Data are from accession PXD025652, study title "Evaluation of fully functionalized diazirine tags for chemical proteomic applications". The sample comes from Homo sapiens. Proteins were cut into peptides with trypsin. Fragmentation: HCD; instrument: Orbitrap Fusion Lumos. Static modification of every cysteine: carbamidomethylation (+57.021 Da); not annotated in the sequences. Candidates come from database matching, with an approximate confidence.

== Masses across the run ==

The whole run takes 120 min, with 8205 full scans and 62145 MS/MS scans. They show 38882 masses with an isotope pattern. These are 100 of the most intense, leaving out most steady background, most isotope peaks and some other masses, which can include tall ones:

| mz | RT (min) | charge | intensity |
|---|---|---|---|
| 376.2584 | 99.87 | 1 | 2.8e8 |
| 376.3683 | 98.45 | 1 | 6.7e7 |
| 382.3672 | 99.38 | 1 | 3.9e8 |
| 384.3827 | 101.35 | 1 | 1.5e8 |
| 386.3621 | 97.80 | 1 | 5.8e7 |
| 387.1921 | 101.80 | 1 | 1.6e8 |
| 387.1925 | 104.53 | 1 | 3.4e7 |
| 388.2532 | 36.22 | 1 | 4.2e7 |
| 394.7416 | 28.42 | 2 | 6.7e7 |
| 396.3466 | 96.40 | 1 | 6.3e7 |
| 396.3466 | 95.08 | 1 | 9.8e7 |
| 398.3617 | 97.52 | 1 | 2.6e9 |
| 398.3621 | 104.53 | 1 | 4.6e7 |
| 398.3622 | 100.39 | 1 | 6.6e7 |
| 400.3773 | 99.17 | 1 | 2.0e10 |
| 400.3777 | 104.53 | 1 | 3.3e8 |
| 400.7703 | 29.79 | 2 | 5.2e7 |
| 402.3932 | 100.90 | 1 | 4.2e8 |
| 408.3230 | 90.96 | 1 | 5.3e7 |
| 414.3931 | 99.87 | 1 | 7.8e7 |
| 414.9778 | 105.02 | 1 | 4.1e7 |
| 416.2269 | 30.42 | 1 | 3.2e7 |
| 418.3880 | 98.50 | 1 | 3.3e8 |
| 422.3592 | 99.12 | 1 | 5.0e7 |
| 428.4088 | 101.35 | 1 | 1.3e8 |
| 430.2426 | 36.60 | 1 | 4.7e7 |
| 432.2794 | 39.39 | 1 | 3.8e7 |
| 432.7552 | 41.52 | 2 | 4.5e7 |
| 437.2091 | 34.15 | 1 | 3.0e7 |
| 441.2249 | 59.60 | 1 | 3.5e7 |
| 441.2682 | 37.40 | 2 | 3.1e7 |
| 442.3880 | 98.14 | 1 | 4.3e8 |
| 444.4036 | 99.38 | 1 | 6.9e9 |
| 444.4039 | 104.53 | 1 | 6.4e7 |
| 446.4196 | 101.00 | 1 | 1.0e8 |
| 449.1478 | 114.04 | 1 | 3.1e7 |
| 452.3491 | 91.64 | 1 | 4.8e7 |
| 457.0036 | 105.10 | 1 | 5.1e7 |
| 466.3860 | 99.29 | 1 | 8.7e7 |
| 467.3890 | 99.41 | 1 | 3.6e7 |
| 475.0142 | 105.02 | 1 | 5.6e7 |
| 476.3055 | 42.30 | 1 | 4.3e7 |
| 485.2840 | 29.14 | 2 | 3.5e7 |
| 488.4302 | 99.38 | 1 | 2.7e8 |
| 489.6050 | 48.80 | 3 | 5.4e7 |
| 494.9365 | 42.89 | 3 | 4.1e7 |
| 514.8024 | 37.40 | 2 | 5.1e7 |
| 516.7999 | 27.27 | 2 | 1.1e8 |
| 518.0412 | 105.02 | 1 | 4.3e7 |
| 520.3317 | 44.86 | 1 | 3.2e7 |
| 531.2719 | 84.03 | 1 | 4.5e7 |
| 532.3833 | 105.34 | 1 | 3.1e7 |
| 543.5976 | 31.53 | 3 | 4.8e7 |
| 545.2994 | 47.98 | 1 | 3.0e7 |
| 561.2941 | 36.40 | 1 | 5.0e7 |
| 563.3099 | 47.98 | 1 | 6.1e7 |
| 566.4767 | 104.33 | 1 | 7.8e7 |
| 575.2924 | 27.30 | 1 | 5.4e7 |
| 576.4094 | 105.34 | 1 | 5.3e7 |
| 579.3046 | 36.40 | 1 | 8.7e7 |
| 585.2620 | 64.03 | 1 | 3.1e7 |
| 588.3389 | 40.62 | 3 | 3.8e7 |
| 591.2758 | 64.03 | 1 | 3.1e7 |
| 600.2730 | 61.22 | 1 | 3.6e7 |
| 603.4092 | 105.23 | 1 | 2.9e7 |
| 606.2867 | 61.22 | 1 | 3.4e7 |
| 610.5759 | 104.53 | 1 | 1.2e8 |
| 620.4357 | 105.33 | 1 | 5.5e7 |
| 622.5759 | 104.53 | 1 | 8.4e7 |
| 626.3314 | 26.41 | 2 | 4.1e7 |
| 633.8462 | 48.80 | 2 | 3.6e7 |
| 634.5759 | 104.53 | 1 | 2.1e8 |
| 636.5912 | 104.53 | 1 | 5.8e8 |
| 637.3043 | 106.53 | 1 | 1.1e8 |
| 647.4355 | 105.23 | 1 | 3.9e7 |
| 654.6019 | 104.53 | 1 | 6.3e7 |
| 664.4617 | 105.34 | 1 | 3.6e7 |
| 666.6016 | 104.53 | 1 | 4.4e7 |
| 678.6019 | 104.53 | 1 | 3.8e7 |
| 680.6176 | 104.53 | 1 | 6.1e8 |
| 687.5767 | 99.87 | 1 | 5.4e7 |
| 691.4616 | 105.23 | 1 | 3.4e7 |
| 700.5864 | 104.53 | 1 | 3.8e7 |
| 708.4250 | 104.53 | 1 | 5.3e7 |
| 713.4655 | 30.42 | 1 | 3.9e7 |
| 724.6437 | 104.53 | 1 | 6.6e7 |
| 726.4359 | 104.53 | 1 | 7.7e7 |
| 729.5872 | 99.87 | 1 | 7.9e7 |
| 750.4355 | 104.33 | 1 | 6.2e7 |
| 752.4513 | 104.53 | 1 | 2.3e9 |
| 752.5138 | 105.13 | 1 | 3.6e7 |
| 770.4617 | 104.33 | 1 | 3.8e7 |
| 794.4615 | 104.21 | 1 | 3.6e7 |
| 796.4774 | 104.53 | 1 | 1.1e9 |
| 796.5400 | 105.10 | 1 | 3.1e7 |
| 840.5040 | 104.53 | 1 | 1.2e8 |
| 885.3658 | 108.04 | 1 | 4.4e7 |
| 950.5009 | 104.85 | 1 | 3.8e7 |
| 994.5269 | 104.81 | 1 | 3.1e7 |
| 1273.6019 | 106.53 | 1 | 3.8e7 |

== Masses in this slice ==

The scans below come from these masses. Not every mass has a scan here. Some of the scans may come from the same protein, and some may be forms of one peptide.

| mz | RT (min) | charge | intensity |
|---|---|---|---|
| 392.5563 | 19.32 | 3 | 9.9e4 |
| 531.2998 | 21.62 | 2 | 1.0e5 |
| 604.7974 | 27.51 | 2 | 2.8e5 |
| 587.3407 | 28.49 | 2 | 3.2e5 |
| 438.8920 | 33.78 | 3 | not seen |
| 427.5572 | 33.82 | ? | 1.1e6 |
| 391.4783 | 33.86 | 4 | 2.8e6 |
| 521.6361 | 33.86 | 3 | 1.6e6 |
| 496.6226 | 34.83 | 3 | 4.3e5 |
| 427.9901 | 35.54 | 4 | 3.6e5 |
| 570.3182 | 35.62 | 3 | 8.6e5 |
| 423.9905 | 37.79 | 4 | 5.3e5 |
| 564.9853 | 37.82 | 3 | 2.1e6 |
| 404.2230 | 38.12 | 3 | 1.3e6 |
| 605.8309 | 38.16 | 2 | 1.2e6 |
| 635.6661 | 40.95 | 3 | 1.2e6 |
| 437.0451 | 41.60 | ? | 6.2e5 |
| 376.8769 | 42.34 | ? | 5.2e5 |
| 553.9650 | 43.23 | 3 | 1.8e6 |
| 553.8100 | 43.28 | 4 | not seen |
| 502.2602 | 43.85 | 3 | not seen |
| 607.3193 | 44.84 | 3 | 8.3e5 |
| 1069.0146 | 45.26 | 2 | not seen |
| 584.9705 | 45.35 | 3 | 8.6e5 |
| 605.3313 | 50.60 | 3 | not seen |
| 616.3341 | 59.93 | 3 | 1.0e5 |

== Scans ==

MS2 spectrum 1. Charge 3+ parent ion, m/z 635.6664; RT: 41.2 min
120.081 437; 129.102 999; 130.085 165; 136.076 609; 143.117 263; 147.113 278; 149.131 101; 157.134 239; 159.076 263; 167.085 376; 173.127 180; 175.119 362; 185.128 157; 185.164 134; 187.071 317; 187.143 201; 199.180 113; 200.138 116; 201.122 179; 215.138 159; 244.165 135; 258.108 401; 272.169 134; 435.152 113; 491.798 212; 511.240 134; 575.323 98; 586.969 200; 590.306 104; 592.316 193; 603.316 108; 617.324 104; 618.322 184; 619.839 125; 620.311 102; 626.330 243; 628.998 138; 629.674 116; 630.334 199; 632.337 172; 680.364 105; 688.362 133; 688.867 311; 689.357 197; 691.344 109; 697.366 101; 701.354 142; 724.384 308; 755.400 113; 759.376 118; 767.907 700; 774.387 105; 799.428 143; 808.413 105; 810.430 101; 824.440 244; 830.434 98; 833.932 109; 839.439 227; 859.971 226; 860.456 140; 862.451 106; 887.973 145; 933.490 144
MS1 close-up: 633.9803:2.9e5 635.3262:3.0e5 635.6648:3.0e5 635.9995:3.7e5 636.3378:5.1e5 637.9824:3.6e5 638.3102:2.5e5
Best candidate: GEALSALDSKANNLSSLSK
Posterior probability: 99%
Source protein: Vesicle-trafficking protein SEC22b (SEC22B, O75396)
Marked peaks: 129.102 (y1-H2O), 767.907 (y15(2+)), 258.108 (b3), 187.071 (b2), 688.867 (y13(2+)), 724.384 (y14(2+)), 147.113 (y1), 159.076 (a2), 824.440 (y16(2+)), 859.971 (y17(2+)), 632.337 (y12(2+)), 130.085 (y1-NH3), 933.490 (y9), 629.674 (precursor-H2O(3+)), 862.451 (y8), 680.364 (y13-NH3(2+))

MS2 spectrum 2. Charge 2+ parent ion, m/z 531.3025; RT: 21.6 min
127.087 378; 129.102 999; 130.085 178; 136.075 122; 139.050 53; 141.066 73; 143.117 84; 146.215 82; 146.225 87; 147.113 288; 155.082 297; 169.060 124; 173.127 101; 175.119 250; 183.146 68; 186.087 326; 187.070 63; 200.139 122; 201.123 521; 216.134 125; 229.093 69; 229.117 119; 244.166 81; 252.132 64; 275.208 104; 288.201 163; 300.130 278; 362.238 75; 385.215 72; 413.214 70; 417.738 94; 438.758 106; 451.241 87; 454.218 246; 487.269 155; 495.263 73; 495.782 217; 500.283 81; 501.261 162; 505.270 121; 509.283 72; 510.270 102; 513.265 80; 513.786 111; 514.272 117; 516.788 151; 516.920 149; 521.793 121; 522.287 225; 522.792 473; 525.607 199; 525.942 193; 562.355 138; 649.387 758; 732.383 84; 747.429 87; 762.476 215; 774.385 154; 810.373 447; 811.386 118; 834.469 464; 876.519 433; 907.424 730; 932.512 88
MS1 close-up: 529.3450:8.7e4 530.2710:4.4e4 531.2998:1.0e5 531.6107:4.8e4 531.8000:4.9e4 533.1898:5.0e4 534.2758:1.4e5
Best candidate: ANNLSSLSKK
Posterior probability: 99%
Source protein: Vesicle-trafficking protein SEC22b (SEC22B, O75396)
Marked peaks: 129.102 (y1-H2O), 649.387 (y6), 522.792 (precursor-NH3(2+)), 876.519 (y8), 186.087 (b2), 147.113 (y1), 300.130 (b3), 495.782 (y9(2+)), 762.476 (y7), 130.085 (y1-NH3), 487.269 (y9-NH3(2+)), 562.355 (y5), 169.060 (b2-NH3), 438.758 (y8(2+)), 275.208 (y2), 362.238 (y3), 413.214 (b4)

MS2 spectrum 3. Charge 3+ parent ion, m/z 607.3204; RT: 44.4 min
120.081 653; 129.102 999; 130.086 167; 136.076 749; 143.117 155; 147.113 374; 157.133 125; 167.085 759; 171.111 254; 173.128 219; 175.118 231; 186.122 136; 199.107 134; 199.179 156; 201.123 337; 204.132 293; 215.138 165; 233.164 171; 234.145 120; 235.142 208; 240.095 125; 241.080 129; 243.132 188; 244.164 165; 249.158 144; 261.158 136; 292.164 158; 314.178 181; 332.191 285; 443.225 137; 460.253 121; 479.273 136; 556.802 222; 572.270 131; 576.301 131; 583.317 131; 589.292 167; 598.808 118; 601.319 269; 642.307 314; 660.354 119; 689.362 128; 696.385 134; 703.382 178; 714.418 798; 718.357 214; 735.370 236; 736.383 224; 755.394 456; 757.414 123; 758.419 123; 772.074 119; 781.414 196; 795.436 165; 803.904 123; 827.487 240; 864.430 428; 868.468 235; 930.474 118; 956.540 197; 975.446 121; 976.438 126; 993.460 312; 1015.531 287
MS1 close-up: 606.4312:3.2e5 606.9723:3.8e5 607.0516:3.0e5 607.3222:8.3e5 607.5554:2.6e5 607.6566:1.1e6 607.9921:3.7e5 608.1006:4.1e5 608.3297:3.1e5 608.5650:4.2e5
Best candidate: NAKISSLLEEQFQQGK
Posterior probability: 99%
Source protein: Small ribosomal subunit protein eS8 (RPS8, P62241)
Marked peaks: 129.102 (y1-H2O), 714.418 (b7), 120.081 (immonium F), 864.430 (y7), 147.113 (y1), 993.460 (y8), 204.132 (y2), 332.191 (y3), 601.319 (b6), 827.487 (b8), 735.370 (y6), 736.383 (b13-NH3(2+)), 718.357 (y6-NH3), 956.540 (b9), 314.178 (b3), 130.086 (y1-NH3), 292.164 (b6-H2O(2+)), 443.225 (y4-NH3), 186.122 (y2-H2O), 583.317 (b6-H2O), 976.438 (y8-NH3), 460.253 (y4), 975.446 (y8-H2O), 598.808 (b11-NH3(2+))

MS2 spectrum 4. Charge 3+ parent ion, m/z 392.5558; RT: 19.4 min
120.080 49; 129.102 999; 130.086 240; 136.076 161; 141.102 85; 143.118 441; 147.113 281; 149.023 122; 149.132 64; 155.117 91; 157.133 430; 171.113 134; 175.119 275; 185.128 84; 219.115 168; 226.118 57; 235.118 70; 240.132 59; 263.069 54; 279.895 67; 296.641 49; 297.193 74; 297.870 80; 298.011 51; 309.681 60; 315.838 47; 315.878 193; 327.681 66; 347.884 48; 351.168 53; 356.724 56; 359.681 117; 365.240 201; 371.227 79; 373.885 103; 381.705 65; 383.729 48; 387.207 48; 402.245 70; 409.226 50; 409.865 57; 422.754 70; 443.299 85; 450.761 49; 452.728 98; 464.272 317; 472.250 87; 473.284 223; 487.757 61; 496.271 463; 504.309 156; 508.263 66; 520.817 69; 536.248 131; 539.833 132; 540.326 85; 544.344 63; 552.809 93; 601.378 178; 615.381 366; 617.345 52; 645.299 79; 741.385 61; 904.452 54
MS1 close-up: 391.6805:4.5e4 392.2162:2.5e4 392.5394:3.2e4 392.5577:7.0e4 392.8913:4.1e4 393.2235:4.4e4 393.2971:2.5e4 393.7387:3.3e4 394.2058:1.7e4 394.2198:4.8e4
Best candidate: AIM[+15.9949]DKKANIR
Posterior probability: 99%
Source protein: Elongation factor 2 (EEF2, P13639)
Marked peaks: 496.271 (y8(2+)), 157.133 (a2), 464.272 (y8-CH4SO(2+)), 175.119 (y1), 473.284 (y4), 365.240 (y6(2+)), 601.378 (y5), 552.809 (y9(2+)), 185.128 (b2), 371.227 (precursor-CH4SO(3+)), 422.754 (y7(2+)), 402.245 (y3), 520.817 (y9-CH4SO(2+)), 487.757 (y8-NH3(2+)), 356.724 (y6-NH3(2+))

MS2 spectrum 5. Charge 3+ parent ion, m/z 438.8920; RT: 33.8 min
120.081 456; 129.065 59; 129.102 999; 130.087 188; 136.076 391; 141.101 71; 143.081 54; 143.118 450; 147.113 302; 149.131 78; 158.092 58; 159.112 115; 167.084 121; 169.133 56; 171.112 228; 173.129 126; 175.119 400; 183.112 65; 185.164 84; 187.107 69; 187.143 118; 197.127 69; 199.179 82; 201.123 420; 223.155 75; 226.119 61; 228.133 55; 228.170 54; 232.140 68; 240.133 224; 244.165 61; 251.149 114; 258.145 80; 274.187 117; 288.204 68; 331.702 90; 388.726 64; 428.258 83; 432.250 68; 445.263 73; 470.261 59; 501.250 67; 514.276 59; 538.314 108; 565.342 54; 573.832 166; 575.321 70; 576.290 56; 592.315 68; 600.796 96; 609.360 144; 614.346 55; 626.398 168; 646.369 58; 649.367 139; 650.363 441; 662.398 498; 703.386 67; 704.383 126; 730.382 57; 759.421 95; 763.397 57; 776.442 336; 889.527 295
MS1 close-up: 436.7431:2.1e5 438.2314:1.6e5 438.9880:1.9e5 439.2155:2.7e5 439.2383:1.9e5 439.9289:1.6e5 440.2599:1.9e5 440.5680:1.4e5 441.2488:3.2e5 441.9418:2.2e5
Best candidate: LSDFFKTHYR with an M+1 precursor
Posterior probability: 98%
Source protein: FACT complex subunit SSRP1 (SSRP1, Q08945)
Marked peaks: 120.081 (immonium F), 201.123 (b2), 175.119 (y1), 136.076 (immonium Y), 704.383 (y5), 173.129 (a2), 600.796 (y9(2+)), 183.112 (b2-H2O), 514.276 (int FKTH), 158.092 (y1-NH3), 576.290 (y4)

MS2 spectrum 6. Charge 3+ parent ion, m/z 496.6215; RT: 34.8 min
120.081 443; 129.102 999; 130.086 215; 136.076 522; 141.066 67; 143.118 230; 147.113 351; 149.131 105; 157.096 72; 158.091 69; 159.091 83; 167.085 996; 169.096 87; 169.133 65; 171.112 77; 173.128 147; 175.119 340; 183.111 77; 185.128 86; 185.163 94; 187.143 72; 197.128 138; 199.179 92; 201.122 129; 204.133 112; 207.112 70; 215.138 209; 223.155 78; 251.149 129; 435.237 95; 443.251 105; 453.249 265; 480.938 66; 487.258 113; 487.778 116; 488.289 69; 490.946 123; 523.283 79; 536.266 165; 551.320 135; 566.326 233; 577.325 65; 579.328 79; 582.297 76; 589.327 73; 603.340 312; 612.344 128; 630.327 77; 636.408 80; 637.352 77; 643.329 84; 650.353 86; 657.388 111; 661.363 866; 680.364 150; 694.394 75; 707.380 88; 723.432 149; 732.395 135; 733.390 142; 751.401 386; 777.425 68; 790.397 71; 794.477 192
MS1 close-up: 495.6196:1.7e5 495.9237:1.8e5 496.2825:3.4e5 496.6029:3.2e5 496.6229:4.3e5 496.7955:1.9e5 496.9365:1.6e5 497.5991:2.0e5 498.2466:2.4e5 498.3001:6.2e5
Best candidate: HITTLQASFLTKK
Posterior probability: 99%
Source protein: Ras-related protein Rab-21 (RAB21, Q9UL25)
Marked peaks: 129.102 (y1-H2O), 120.081 (immonium F), 147.113 (y1), 453.249 (b4), 566.326 (b5), 130.086 (y1-NH3), 794.477 (y7), 723.432 (y6), 251.149 (b2), 490.946 (precursor-NH3(3+)), 435.237 (b4-H2O), 636.408 (y5), 223.155 (a2), 694.394 (b6)

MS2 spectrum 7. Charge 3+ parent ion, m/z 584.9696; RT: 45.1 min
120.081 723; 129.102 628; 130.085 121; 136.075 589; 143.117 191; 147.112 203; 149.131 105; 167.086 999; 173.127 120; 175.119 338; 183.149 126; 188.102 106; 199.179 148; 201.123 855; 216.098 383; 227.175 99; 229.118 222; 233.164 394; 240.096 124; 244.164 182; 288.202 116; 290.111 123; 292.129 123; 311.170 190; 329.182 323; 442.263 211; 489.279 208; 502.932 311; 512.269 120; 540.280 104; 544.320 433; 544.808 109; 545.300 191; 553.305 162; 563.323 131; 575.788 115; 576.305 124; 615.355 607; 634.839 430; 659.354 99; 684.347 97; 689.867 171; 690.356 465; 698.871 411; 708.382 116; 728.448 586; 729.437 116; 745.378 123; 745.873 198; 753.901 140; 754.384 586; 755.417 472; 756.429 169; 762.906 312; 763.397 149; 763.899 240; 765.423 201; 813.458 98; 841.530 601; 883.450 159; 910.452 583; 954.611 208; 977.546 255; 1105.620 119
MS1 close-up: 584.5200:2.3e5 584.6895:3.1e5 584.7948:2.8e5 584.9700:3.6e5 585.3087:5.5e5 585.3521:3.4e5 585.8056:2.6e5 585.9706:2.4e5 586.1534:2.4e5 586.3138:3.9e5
Best candidate: DLQQYQSQAKQLFR
Posterior probability: 99%
Source protein: Vesicle-trafficking protein SEC22b (SEC22B, O75396)
Marked peaks: 201.123 (a2), 120.081 (immonium F), 136.075 (immonium Y), 754.384 (y12-NH3(2+)), 690.356 (y11-NH3(2+)), 634.839 (y10(2+)), 698.871 (y11(2+)), 175.119 (y1), 329.182 (a3), 762.906 (y12(2+)), 977.546 (y8), 229.118 (b2), 489.279 (y8(2+)), 689.867 (y11-H2O(2+)), 553.305 (y9(2+)), 753.901 (y12-H2O(2+)), 563.323 (y4), 1105.620 (y9)

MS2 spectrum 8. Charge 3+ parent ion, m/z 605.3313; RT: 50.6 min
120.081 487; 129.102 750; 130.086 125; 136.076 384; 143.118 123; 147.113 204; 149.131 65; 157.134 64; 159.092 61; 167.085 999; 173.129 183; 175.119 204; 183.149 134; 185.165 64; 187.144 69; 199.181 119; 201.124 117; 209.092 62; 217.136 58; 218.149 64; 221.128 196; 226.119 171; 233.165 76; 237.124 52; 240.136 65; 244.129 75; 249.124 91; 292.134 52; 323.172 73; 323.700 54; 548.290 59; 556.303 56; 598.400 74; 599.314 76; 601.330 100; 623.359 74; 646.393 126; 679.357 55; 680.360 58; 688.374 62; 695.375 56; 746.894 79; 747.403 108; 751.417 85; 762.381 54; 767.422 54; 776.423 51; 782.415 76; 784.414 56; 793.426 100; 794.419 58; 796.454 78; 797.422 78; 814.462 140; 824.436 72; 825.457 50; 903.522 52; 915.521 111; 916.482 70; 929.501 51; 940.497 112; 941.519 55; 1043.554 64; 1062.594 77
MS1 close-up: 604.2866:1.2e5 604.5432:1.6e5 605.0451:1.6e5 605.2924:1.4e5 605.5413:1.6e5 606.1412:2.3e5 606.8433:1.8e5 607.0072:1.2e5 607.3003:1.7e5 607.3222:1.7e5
Best candidate: KFIAYQFTDTPLQIK with an M+1 precursor
Posterior probability: 80%
Could also be: something unlisted, 20%
Source protein: Transcription elongation factor SPT5 (SUPT5H, O00267), if the peptide is right
Marked peaks: 129.102 (y1-H2O), 120.081 (immonium F), 136.076 (immonium Y), 147.113 (y1), 814.462 (y7), 130.086 (y1-NH3), 915.521 (y8), 751.417 (b6), 796.454 (y7-H2O), 1062.594 (y9), 599.314 (b10-H2O(2+)), 623.359 (b5), 598.400 (y5)

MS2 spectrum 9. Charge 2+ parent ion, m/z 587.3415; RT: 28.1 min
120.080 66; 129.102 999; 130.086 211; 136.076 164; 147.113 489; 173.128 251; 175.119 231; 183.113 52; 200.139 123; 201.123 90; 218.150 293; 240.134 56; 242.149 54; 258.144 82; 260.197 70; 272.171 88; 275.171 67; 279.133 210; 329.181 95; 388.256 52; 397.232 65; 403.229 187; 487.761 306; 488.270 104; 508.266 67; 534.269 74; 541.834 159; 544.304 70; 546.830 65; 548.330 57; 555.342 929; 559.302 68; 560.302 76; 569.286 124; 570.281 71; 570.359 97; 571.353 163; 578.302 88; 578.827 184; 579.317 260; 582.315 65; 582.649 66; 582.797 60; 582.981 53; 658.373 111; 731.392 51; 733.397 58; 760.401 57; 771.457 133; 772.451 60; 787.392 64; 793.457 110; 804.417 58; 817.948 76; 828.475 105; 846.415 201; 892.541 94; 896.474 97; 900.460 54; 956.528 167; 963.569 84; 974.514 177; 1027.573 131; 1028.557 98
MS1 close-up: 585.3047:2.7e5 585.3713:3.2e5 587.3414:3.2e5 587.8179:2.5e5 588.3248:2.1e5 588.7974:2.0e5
Best candidate: M[+15.9949]LRQIIGQAK
Posterior probability: 99%
Source protein: Cytochrome c oxidase subunit NDUFA4 (NDUFA4, O00483)
Marked peaks: 129.102 (y1-H2O), 555.342 (precursor-CH4SO(2+)), 147.113 (y1), 218.150 (y2), 130.086 (y1-NH3), 403.229 (y4), 578.827 (precursor-NH3(2+)), 956.528 (b8), 771.457 (b6), 1027.573 (b9), 200.139 (y2-H2O), 658.373 (b5), 828.475 (b7), 329.181 (y3-NH3), 892.541 (b8-CH4SO), 201.123 (y2-NH3), 963.569 (b9-CH4SO)
Likely interfering peptide: SLKDEDVLQK, 2+, precursor 587.82. Ions: 275.171 (y2), 388.256 (y3), 731.392 (y6), 846.415 (y7), 974.514 (y8)

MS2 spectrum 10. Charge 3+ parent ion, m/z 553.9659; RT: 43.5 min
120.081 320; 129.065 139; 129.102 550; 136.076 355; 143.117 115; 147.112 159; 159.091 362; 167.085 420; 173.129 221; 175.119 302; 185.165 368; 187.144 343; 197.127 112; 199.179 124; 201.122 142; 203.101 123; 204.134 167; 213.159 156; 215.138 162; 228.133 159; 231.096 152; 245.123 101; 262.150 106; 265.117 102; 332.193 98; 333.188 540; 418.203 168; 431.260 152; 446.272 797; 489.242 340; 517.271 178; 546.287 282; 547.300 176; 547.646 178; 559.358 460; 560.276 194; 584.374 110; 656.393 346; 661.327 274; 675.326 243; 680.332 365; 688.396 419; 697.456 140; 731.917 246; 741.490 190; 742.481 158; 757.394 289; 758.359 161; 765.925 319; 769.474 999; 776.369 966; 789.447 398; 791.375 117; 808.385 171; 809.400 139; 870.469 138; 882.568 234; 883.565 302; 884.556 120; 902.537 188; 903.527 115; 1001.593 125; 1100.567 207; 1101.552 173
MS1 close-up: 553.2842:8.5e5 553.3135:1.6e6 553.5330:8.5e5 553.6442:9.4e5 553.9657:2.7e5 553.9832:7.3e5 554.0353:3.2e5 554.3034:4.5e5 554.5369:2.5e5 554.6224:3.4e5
Best candidate: GAGTNEKVLTEIIASR with an M+1 precursor
Posterior probability: 55%
Could also be: GAGTN[+0.9840]EKVLTEIIASR, 30%; something unlisted, 15%
The extra dalton could be deamidation or an isotope peak.
Source protein: Annexin A5 (ANXA5, P08758)
Marked peaks for the leading candidate: 446.272 (y4), 333.188 (y3), 559.358 (y5), 688.396 (y6), 789.447 (y7), 765.925 (y14(2+)), 175.119 (y1), 757.394 (b8), 1100.567 (b11), 902.537 (y8), 547.646 (precursor-H2O(3+)), 129.065 (b2), 870.469 (b9), 1001.593 (y9), 262.150 (y2), 245.123 (y2-NH3)

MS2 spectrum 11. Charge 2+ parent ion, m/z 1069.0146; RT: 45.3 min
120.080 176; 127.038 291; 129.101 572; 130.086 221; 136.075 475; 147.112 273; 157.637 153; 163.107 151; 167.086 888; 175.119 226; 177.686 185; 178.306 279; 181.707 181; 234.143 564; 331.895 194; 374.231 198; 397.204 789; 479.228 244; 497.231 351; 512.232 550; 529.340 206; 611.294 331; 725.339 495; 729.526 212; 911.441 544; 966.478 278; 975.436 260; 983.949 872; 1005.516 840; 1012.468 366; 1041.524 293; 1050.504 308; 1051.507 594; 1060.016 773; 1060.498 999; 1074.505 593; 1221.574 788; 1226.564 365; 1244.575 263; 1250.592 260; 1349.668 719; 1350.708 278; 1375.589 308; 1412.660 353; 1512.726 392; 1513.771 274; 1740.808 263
Best candidate: LGPNDQYKFYSVNVDYSK
Posterior probability: 99%
Source protein: Cytochrome c oxidase subunit NDUFA4 (NDUFA4, O00483)
Marked peaks: 1060.498 (precursor-NH3(2+)), 983.949 (y16(2+)), 397.204 (y3), 1221.574 (y10), 1060.016 (precursor-H2O(2+)), 1349.668 (y11), 1074.505 (y9), 129.101 (y1-H2O), 234.143 (y2), 512.232 (y4), 911.441 (y8), 725.339 (y6), 136.075 (immonium Y), 1512.726 (y12), 1012.468 (y17(2+)), 1226.564 (b10), 1412.660 (b12), 497.231 (b5), 611.294 (y5), 147.112 (y1), 1740.808 (b15), 975.436 (y16-NH3(2+)), 479.228 (b5-H2O), 130.086 (y1-NH3), 120.080 (immonium F)

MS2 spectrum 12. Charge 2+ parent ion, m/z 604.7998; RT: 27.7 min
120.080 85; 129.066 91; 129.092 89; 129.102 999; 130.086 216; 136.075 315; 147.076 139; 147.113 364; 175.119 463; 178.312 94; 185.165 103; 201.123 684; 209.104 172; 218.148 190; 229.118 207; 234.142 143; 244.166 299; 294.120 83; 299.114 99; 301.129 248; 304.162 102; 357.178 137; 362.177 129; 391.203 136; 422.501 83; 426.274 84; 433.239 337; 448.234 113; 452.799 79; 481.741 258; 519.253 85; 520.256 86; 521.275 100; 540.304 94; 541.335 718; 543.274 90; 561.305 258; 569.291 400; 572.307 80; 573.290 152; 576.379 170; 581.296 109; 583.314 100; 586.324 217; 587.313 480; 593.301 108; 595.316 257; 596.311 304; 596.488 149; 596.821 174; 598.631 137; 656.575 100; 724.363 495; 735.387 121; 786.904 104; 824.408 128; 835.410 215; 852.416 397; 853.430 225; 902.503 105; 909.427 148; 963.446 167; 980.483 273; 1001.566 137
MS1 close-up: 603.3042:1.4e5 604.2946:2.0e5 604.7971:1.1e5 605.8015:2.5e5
Relative to scan 7, this peptide measures about 544.30 Da lighter. The peaks in common include scan 7's b2. Moved by the same mass: that scan's y8 to 433.239 (y4 here), y9 to 561.305 (y5 here).
Best candidate: DLQQYQSQAK
Posterior probability: 99%
Source protein: Vesicle-trafficking protein SEC22b (SEC22B, O75396)
Marked peaks: 129.102 (y1-H2O), 201.123 (a2), 724.363 (y6), 852.416 (y7), 147.113 (y1), 433.239 (y4), 136.075 (immonium Y), 980.483 (y8), 561.305 (y5), 481.741 (y8-H2O(2+)), 130.086 (y1-NH3), 835.410 (y7-NH3), 229.118 (b2), 218.148 (y2), 963.446 (y8-NH3), 357.178 (b3)

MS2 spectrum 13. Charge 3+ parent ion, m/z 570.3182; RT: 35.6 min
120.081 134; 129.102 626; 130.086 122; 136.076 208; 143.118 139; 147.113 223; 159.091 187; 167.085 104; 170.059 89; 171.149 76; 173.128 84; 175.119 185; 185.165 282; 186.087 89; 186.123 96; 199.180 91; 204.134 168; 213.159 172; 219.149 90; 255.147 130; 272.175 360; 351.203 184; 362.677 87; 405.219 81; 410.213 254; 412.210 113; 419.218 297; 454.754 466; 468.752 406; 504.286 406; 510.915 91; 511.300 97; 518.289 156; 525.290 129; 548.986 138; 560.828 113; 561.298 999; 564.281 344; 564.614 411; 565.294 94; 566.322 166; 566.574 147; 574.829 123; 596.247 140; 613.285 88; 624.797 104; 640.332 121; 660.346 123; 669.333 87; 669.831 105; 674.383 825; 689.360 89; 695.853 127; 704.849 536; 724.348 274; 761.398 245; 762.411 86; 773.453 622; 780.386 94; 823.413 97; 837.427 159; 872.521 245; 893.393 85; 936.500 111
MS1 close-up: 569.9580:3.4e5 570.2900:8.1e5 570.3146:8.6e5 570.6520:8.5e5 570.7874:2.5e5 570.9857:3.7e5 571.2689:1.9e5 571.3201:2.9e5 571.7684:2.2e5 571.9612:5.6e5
Best candidate: M[+15.9949]REYKLVVLGSGGVGK
Posterior probability: 99%
Source protein: Ras-related protein Rap-1A (RAP1A, P62834) (or a close relative)
Marked peaks: 561.298 (y7), 674.383 (y8), 129.102 (y1-H2O), 773.453 (y9), 468.752 (b7(2+)), 419.218 (b6(2+)), 185.165 (int LV-CO), 724.348 (b5), 410.213 (b6-H2O(2+)), 872.521 (y10), 147.113 (y1), 136.076 (immonium Y), 213.159 (int LV), 204.134 (y2), 566.322 (b9-NH3(2+)), 837.427 (b6), 518.289 (b8(2+)), 596.247 (b4), 548.986 (precursor-CH4SO(3+)), 660.346 (b5-CH4SO), 574.829 (b9(2+)), 130.086 (y1-NH3), 936.500 (b7), 186.123 (y2-H2O), 362.677 (b5(2+))

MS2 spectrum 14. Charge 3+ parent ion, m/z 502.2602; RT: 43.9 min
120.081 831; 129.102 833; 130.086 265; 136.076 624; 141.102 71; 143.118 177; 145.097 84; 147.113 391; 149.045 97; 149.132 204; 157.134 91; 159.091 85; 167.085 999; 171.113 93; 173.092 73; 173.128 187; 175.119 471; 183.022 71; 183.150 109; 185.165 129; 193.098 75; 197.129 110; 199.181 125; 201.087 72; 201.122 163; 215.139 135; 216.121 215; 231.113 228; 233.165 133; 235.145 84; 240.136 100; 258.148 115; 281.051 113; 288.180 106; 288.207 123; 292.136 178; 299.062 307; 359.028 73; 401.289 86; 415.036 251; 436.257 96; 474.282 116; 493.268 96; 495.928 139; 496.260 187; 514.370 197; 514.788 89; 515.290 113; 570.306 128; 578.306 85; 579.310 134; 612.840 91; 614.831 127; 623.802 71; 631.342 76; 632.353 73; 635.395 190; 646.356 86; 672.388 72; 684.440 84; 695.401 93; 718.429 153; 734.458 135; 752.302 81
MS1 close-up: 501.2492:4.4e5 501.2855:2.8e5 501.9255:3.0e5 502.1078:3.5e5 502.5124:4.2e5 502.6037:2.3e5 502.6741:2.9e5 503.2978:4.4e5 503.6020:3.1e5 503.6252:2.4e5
Best candidate: QFAEMYVAKFAAK with an M+1 precursor
Posterior probability: 99%
Source protein: Elongation factor 2 (EEF2, P13639)
Marked peaks: 129.102 (y1-H2O), 120.081 (immonium F), 136.076 (immonium Y), 147.113 (y1), 130.086 (y1-NH3), 635.395 (y6), 496.260 (precursor-NH3(3+)), 201.122 (y2-NH3), 495.928 (precursor-H2O(3+)), 734.458 (y7), 579.310 (y10(2+)), 570.306 (y10-H2O(2+)), 614.831 (y11(2+)), 515.290 (y9(2+) 13C), 436.257 (y4), 514.788 (y9(2+)), 145.097 (y3(2+)), 752.302 (b6-H2O)

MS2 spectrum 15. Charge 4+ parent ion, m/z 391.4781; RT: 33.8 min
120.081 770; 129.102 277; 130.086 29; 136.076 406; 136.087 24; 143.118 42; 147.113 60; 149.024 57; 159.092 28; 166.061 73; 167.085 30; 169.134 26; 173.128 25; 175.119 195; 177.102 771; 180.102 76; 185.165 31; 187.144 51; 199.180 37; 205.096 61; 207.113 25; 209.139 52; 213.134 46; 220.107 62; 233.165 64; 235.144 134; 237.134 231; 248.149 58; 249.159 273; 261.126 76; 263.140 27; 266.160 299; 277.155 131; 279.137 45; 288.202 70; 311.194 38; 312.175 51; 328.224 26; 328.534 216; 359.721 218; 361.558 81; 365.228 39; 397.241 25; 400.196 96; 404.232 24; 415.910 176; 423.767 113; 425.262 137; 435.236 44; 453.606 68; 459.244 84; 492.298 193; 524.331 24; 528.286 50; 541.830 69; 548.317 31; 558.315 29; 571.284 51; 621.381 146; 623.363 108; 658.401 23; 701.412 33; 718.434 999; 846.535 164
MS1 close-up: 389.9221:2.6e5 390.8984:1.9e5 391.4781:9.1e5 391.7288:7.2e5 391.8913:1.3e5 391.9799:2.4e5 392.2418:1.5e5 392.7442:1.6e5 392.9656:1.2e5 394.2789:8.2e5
Best candidate: GFIYVHKPPVHIR
Posterior probability: 99%
Source protein: FACT complex subunit SSRP1 (SSRP1, Q08945)
Marked peaks: 718.434 (y6), 177.102 (a2), 120.081 (immonium F), 136.076 (immonium Y), 266.160 (int HK), 249.159 (int IY-CO), 237.134 (int VH), 359.721 (y6(2+)), 328.534 (y8(3+)), 175.119 (y1), 492.298 (y8(2+)), 415.910 (y10(3+)), 846.535 (y7), 621.381 (y5), 425.262 (y3), 235.144 (int YV-CO), 277.155 (int IY), 423.767 (y7(2+)), 623.363 (y10(2+)), 400.196 (int YVH), 361.558 (y9(3+)), 288.202 (y2), 541.830 (y9(2+)), 453.606 (y11(3+)), 205.096 (b2), 209.139 (int VH-CO), 213.134 (y3(2+)), 365.228 (int VHK), 311.194 (y5(2+)), 701.412 (y6-NH3), 263.140 (int YV), 524.331 (y4)

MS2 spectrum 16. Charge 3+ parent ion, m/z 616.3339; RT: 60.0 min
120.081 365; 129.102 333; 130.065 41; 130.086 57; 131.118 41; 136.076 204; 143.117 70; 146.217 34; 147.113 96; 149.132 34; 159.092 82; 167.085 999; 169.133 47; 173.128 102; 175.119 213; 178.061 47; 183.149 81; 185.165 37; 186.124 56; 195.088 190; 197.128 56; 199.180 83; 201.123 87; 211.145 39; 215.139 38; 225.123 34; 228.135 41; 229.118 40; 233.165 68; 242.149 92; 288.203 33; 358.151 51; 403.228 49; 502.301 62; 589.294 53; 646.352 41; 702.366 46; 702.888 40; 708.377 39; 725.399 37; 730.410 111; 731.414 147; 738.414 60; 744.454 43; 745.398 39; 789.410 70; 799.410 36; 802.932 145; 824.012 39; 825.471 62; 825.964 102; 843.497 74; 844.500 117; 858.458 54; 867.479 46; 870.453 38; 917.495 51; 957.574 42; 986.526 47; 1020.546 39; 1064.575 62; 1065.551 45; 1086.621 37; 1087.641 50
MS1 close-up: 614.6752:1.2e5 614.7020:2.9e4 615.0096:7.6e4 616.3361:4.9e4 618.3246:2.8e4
Best candidate: LQEALNLFKSIWNNR with an M+1 precursor
Posterior probability: 99%
Source protein: Guanine nucleotide-binding protein G(s) subunit alpha isoforms short (GNAS, P63092)
Marked peaks: 120.081 (immonium F), 175.119 (y1), 802.932 (y13(2+)), 242.149 (b2), 159.092 (immonium W), 789.410 (y6), 1064.575 (y8), 738.414 (y12(2+)), 858.458 (y14-NH3(2+)), 589.294 (y4), 917.495 (y7), 702.366 (y5), 646.352 (y10(2+)), 702.888 (y11(2+)), 225.123 (b2-NH3)

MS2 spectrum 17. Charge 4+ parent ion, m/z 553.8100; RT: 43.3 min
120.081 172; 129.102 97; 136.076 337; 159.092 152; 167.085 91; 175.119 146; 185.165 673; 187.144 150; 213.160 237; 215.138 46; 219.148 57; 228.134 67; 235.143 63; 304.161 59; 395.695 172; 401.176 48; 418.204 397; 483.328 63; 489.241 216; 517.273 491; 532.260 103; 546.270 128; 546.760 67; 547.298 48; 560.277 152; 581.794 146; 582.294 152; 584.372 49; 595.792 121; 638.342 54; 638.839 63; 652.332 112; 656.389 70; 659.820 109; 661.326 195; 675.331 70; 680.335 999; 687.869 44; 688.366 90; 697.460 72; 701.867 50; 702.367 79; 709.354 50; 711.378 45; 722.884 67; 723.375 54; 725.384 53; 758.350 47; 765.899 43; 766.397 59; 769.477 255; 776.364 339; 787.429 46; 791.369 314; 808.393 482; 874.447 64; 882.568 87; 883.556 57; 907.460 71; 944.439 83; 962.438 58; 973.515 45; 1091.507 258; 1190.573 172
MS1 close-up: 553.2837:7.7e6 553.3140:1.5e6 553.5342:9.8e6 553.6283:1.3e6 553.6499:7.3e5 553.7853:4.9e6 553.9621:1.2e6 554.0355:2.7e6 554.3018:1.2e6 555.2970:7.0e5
Best candidate: LNIGGKRVNLAIWDTAGQER with an M+1 precursor
Posterior probability: 85%
Could also be: something unlisted, 15%
Source protein: Ras-related protein Rab-21 (RAB21, Q9UL25)
Marked peaks: 489.241 (y4), 661.326 (y6), 560.277 (y5), 159.092 (immonium W), 175.119 (y1), 228.134 (b2), 304.161 (y2), 962.438 (y8)

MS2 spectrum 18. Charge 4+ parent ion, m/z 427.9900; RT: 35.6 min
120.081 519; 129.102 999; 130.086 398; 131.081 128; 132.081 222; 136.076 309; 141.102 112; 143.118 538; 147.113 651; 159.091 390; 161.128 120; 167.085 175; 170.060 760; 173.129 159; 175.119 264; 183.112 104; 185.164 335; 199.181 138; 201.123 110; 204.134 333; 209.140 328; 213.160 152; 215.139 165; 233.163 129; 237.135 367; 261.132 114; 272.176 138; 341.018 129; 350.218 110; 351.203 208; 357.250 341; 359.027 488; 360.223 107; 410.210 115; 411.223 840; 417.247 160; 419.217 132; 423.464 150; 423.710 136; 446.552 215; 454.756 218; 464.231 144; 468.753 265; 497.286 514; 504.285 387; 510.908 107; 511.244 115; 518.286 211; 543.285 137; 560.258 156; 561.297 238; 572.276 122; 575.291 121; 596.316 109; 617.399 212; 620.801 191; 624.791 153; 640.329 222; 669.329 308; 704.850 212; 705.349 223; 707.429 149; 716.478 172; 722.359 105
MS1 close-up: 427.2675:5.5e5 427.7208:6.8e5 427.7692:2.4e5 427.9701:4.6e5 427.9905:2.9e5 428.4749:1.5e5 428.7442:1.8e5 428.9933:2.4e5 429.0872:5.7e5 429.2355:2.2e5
Same neutral mass as scan 13, in a different charge state and at about the same time. The peaks in common include that scan's b6(2+), b7(2+), b8(2+), y1, y2 and y7.
Best candidate: M[+15.9949]REYKLVVLGSGGVGK
Posterior probability: 99%
Source protein: Ras-related protein Rap-1A (RAP1A, P62834) (or a close relative)
Marked peaks: 129.102 (y1-H2O), 147.113 (y1), 130.086 (y1-NH3), 504.285 (y6), 204.134 (y2), 136.076 (immonium Y), 468.753 (b7(2+)), 561.297 (y7), 518.286 (b8(2+)), 417.247 (y5), 543.285 (y7-H2O), 419.217 (b6(2+)), 410.210 (b6-H2O(2+)), 360.223 (y4)
Likely interfering peptide: HVLFPLK, 2+, precursor 427.27. Ions: 237.135 (b2), 350.218 (b3), 357.250 (y3), 497.286 (b4), 617.399 (y5)

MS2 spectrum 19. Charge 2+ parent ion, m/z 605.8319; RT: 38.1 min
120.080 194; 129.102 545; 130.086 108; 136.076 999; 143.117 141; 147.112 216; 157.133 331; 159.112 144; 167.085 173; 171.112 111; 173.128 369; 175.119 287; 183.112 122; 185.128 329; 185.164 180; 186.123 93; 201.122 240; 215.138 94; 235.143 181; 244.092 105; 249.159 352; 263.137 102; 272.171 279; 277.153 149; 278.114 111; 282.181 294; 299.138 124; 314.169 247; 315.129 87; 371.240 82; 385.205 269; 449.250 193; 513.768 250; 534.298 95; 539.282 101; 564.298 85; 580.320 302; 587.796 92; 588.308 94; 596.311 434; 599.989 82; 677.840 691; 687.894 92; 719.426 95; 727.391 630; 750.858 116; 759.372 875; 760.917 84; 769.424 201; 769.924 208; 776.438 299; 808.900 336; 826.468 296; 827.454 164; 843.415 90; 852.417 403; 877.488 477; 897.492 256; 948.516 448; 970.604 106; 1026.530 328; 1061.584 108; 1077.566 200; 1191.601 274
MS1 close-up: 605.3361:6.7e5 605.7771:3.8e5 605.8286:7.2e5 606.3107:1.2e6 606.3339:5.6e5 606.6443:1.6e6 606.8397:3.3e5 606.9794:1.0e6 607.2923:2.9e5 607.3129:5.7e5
Best candidate: ALEAVFGKYGR
Posterior probability: 99%
Source protein: RNA-binding motif protein, X chromosome (RBMX, P38159)
Marked peaks: 136.076 (immonium Y), 727.391 (y6), 157.133 (a2), 185.128 (b2), 1026.530 (y9), 580.320 (y5), 826.468 (y7), 175.119 (y1), 385.205 (b4), 897.492 (y8), 513.768 (y9(2+)), 314.169 (b3), 120.080 (immonium F), 449.250 (y8(2+))
Likely interfering peptide: ISVYYNEATGGKYVPR, 3+, precursor 606.31. Ions: 201.122 (b2), 272.171 (y2), 371.240 (y3), 776.438 (y7), 877.488 (y8), 1077.566 (y10)

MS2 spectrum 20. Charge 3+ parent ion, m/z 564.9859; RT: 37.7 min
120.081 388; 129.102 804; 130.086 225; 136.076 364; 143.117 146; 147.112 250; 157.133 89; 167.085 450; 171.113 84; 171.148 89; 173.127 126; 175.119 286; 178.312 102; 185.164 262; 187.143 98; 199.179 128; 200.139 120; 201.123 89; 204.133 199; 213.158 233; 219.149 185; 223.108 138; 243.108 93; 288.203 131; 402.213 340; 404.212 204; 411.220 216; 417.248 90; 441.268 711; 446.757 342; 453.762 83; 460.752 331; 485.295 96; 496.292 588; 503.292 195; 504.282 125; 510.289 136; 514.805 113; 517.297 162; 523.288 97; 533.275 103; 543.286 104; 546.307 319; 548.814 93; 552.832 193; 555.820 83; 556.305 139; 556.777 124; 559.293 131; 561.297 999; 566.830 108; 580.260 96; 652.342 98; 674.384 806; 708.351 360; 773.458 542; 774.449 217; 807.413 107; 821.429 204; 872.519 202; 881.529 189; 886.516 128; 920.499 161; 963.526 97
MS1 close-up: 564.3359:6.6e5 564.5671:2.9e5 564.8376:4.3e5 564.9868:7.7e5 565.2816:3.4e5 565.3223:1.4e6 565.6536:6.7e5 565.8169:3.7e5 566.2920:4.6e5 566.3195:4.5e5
Compared with scan 18, the neutral mass is about 16.00 Da lighter. Recurring here: that scan's y1, y2, y5, y6 and y7. Shifted by that mass, divided by the ion's charge: scan 18's b6(2+) to 411.220, b7(2+) to 460.752, b8(2+) to 510.289.
Best candidate: MREYKLVVLGSGGVGK
Posterior probability: 99%
Source protein: Ras-related protein Rap-1A (RAP1A, P62834) (or a close relative)
Marked peaks: 561.297 (y7), 674.384 (y8), 129.102 (y1-H2O), 773.458 (y9), 136.076 (immonium Y), 708.351 (b5), 402.213 (b6-H2O(2+)), 460.752 (b7(2+)), 185.164 (int LV-CO), 147.112 (y1), 213.158 (int LV), 130.086 (y1-NH3), 411.220 (b6(2+)), 821.429 (b6), 872.519 (y10), 204.133 (y2), 920.499 (b7), 143.117 (int LG-CO), 510.289 (b8(2+)), 504.282 (y6), 566.830 (b9(2+)), 543.286 (y7-H2O), 580.260 (b4), 417.248 (y5), 171.113 (int LG)

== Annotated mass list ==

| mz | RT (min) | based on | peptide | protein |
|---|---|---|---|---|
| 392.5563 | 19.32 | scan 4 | AIM[+15.9949]DKKANIR | EEF2 |
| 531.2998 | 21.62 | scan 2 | ANNLSSLSKK | SEC22B |
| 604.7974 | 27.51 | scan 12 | DLQQYQSQAK | SEC22B |
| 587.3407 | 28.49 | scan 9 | M[+15.9949]LRQIIGQAK | NDUFA4 |
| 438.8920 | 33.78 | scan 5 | LSDFFKTHYR with an M+1 precursor | SSRP1 |
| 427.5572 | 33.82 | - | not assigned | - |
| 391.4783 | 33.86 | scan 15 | GFIYVHKPPVHIR | SSRP1 |
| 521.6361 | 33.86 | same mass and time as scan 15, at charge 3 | GFIYVHKPPVHIR | SSRP1 |
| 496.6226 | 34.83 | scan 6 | HITTLQASFLTKK | RAB21 |
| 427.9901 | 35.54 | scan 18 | M[+15.9949]REYKLVVLGSGGVGK | RAP1A (or a close relative) |
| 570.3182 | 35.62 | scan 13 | M[+15.9949]REYKLVVLGSGGVGK | RAP1A (or a close relative) |
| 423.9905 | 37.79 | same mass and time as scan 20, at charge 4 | MREYKLVVLGSGGVGK | RAP1A (or a close relative) |
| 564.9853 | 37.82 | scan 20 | MREYKLVVLGSGGVGK | RAP1A (or a close relative) |
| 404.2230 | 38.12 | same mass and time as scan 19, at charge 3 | ALEAVFGKYGR | RBMX |
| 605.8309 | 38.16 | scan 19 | ALEAVFGKYGR | RBMX |
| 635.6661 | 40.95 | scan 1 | GEALSALDSKANNLSSLSK | SEC22B |
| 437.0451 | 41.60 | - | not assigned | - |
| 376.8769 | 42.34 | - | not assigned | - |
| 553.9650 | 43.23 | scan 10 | GAGTNEKVLTEIIASR with an M+1 precursor (uncertain) | ANXA5 |
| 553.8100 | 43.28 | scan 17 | LNIGGKRVNLAIWDTAGQER with an M+1 precursor | RAB21 |
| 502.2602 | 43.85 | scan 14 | QFAEMYVAKFAAK with an M+1 precursor | EEF2 |
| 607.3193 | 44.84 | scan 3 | NAKISSLLEEQFQQGK | RPS8 |
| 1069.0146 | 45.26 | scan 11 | LGPNDQYKFYSVNVDYSK | NDUFA4 |
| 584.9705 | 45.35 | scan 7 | DLQQYQSQAKQLFR | SEC22B |
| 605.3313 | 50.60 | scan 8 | KFIAYQFTDTPLQIK with an M+1 precursor (uncertain) | SUPT5H, if the peptide is right |
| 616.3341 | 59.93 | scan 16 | LQEALNLFKSIWNNR with an M+1 precursor | GNAS |

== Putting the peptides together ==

- Scans 1, 2, 7 and 12: 4 peptides of Vesicle-trafficking protein SEC22b (SEC22B, O75396). These scans cover residues 29-42 and 160-179 of its 215 residues.
- Scans 4 and 14: 2 peptides of Elongation factor 2 (EEF2, P13639). These scans cover residues 11-20 and 227-239 of its 858 residues.
- Scans 5 and 15: 2 peptides of FACT complex subunit SSRP1 (SSRP1, Q08945). These scans cover residues 85-94 and 358-370 of its 709 residues.
- Scans 6 and 17: 2 peptides of Ras-related protein Rab-21 (RAB21, Q9UL25). These scans cover residues 48-80 of its 225 residues.
- Scans 9 and 11: 2 peptides of Cytochrome c oxidase subunit NDUFA4 (NDUFA4, O00483). These scans cover residues 1-10 and 56-73 of its 81 residues.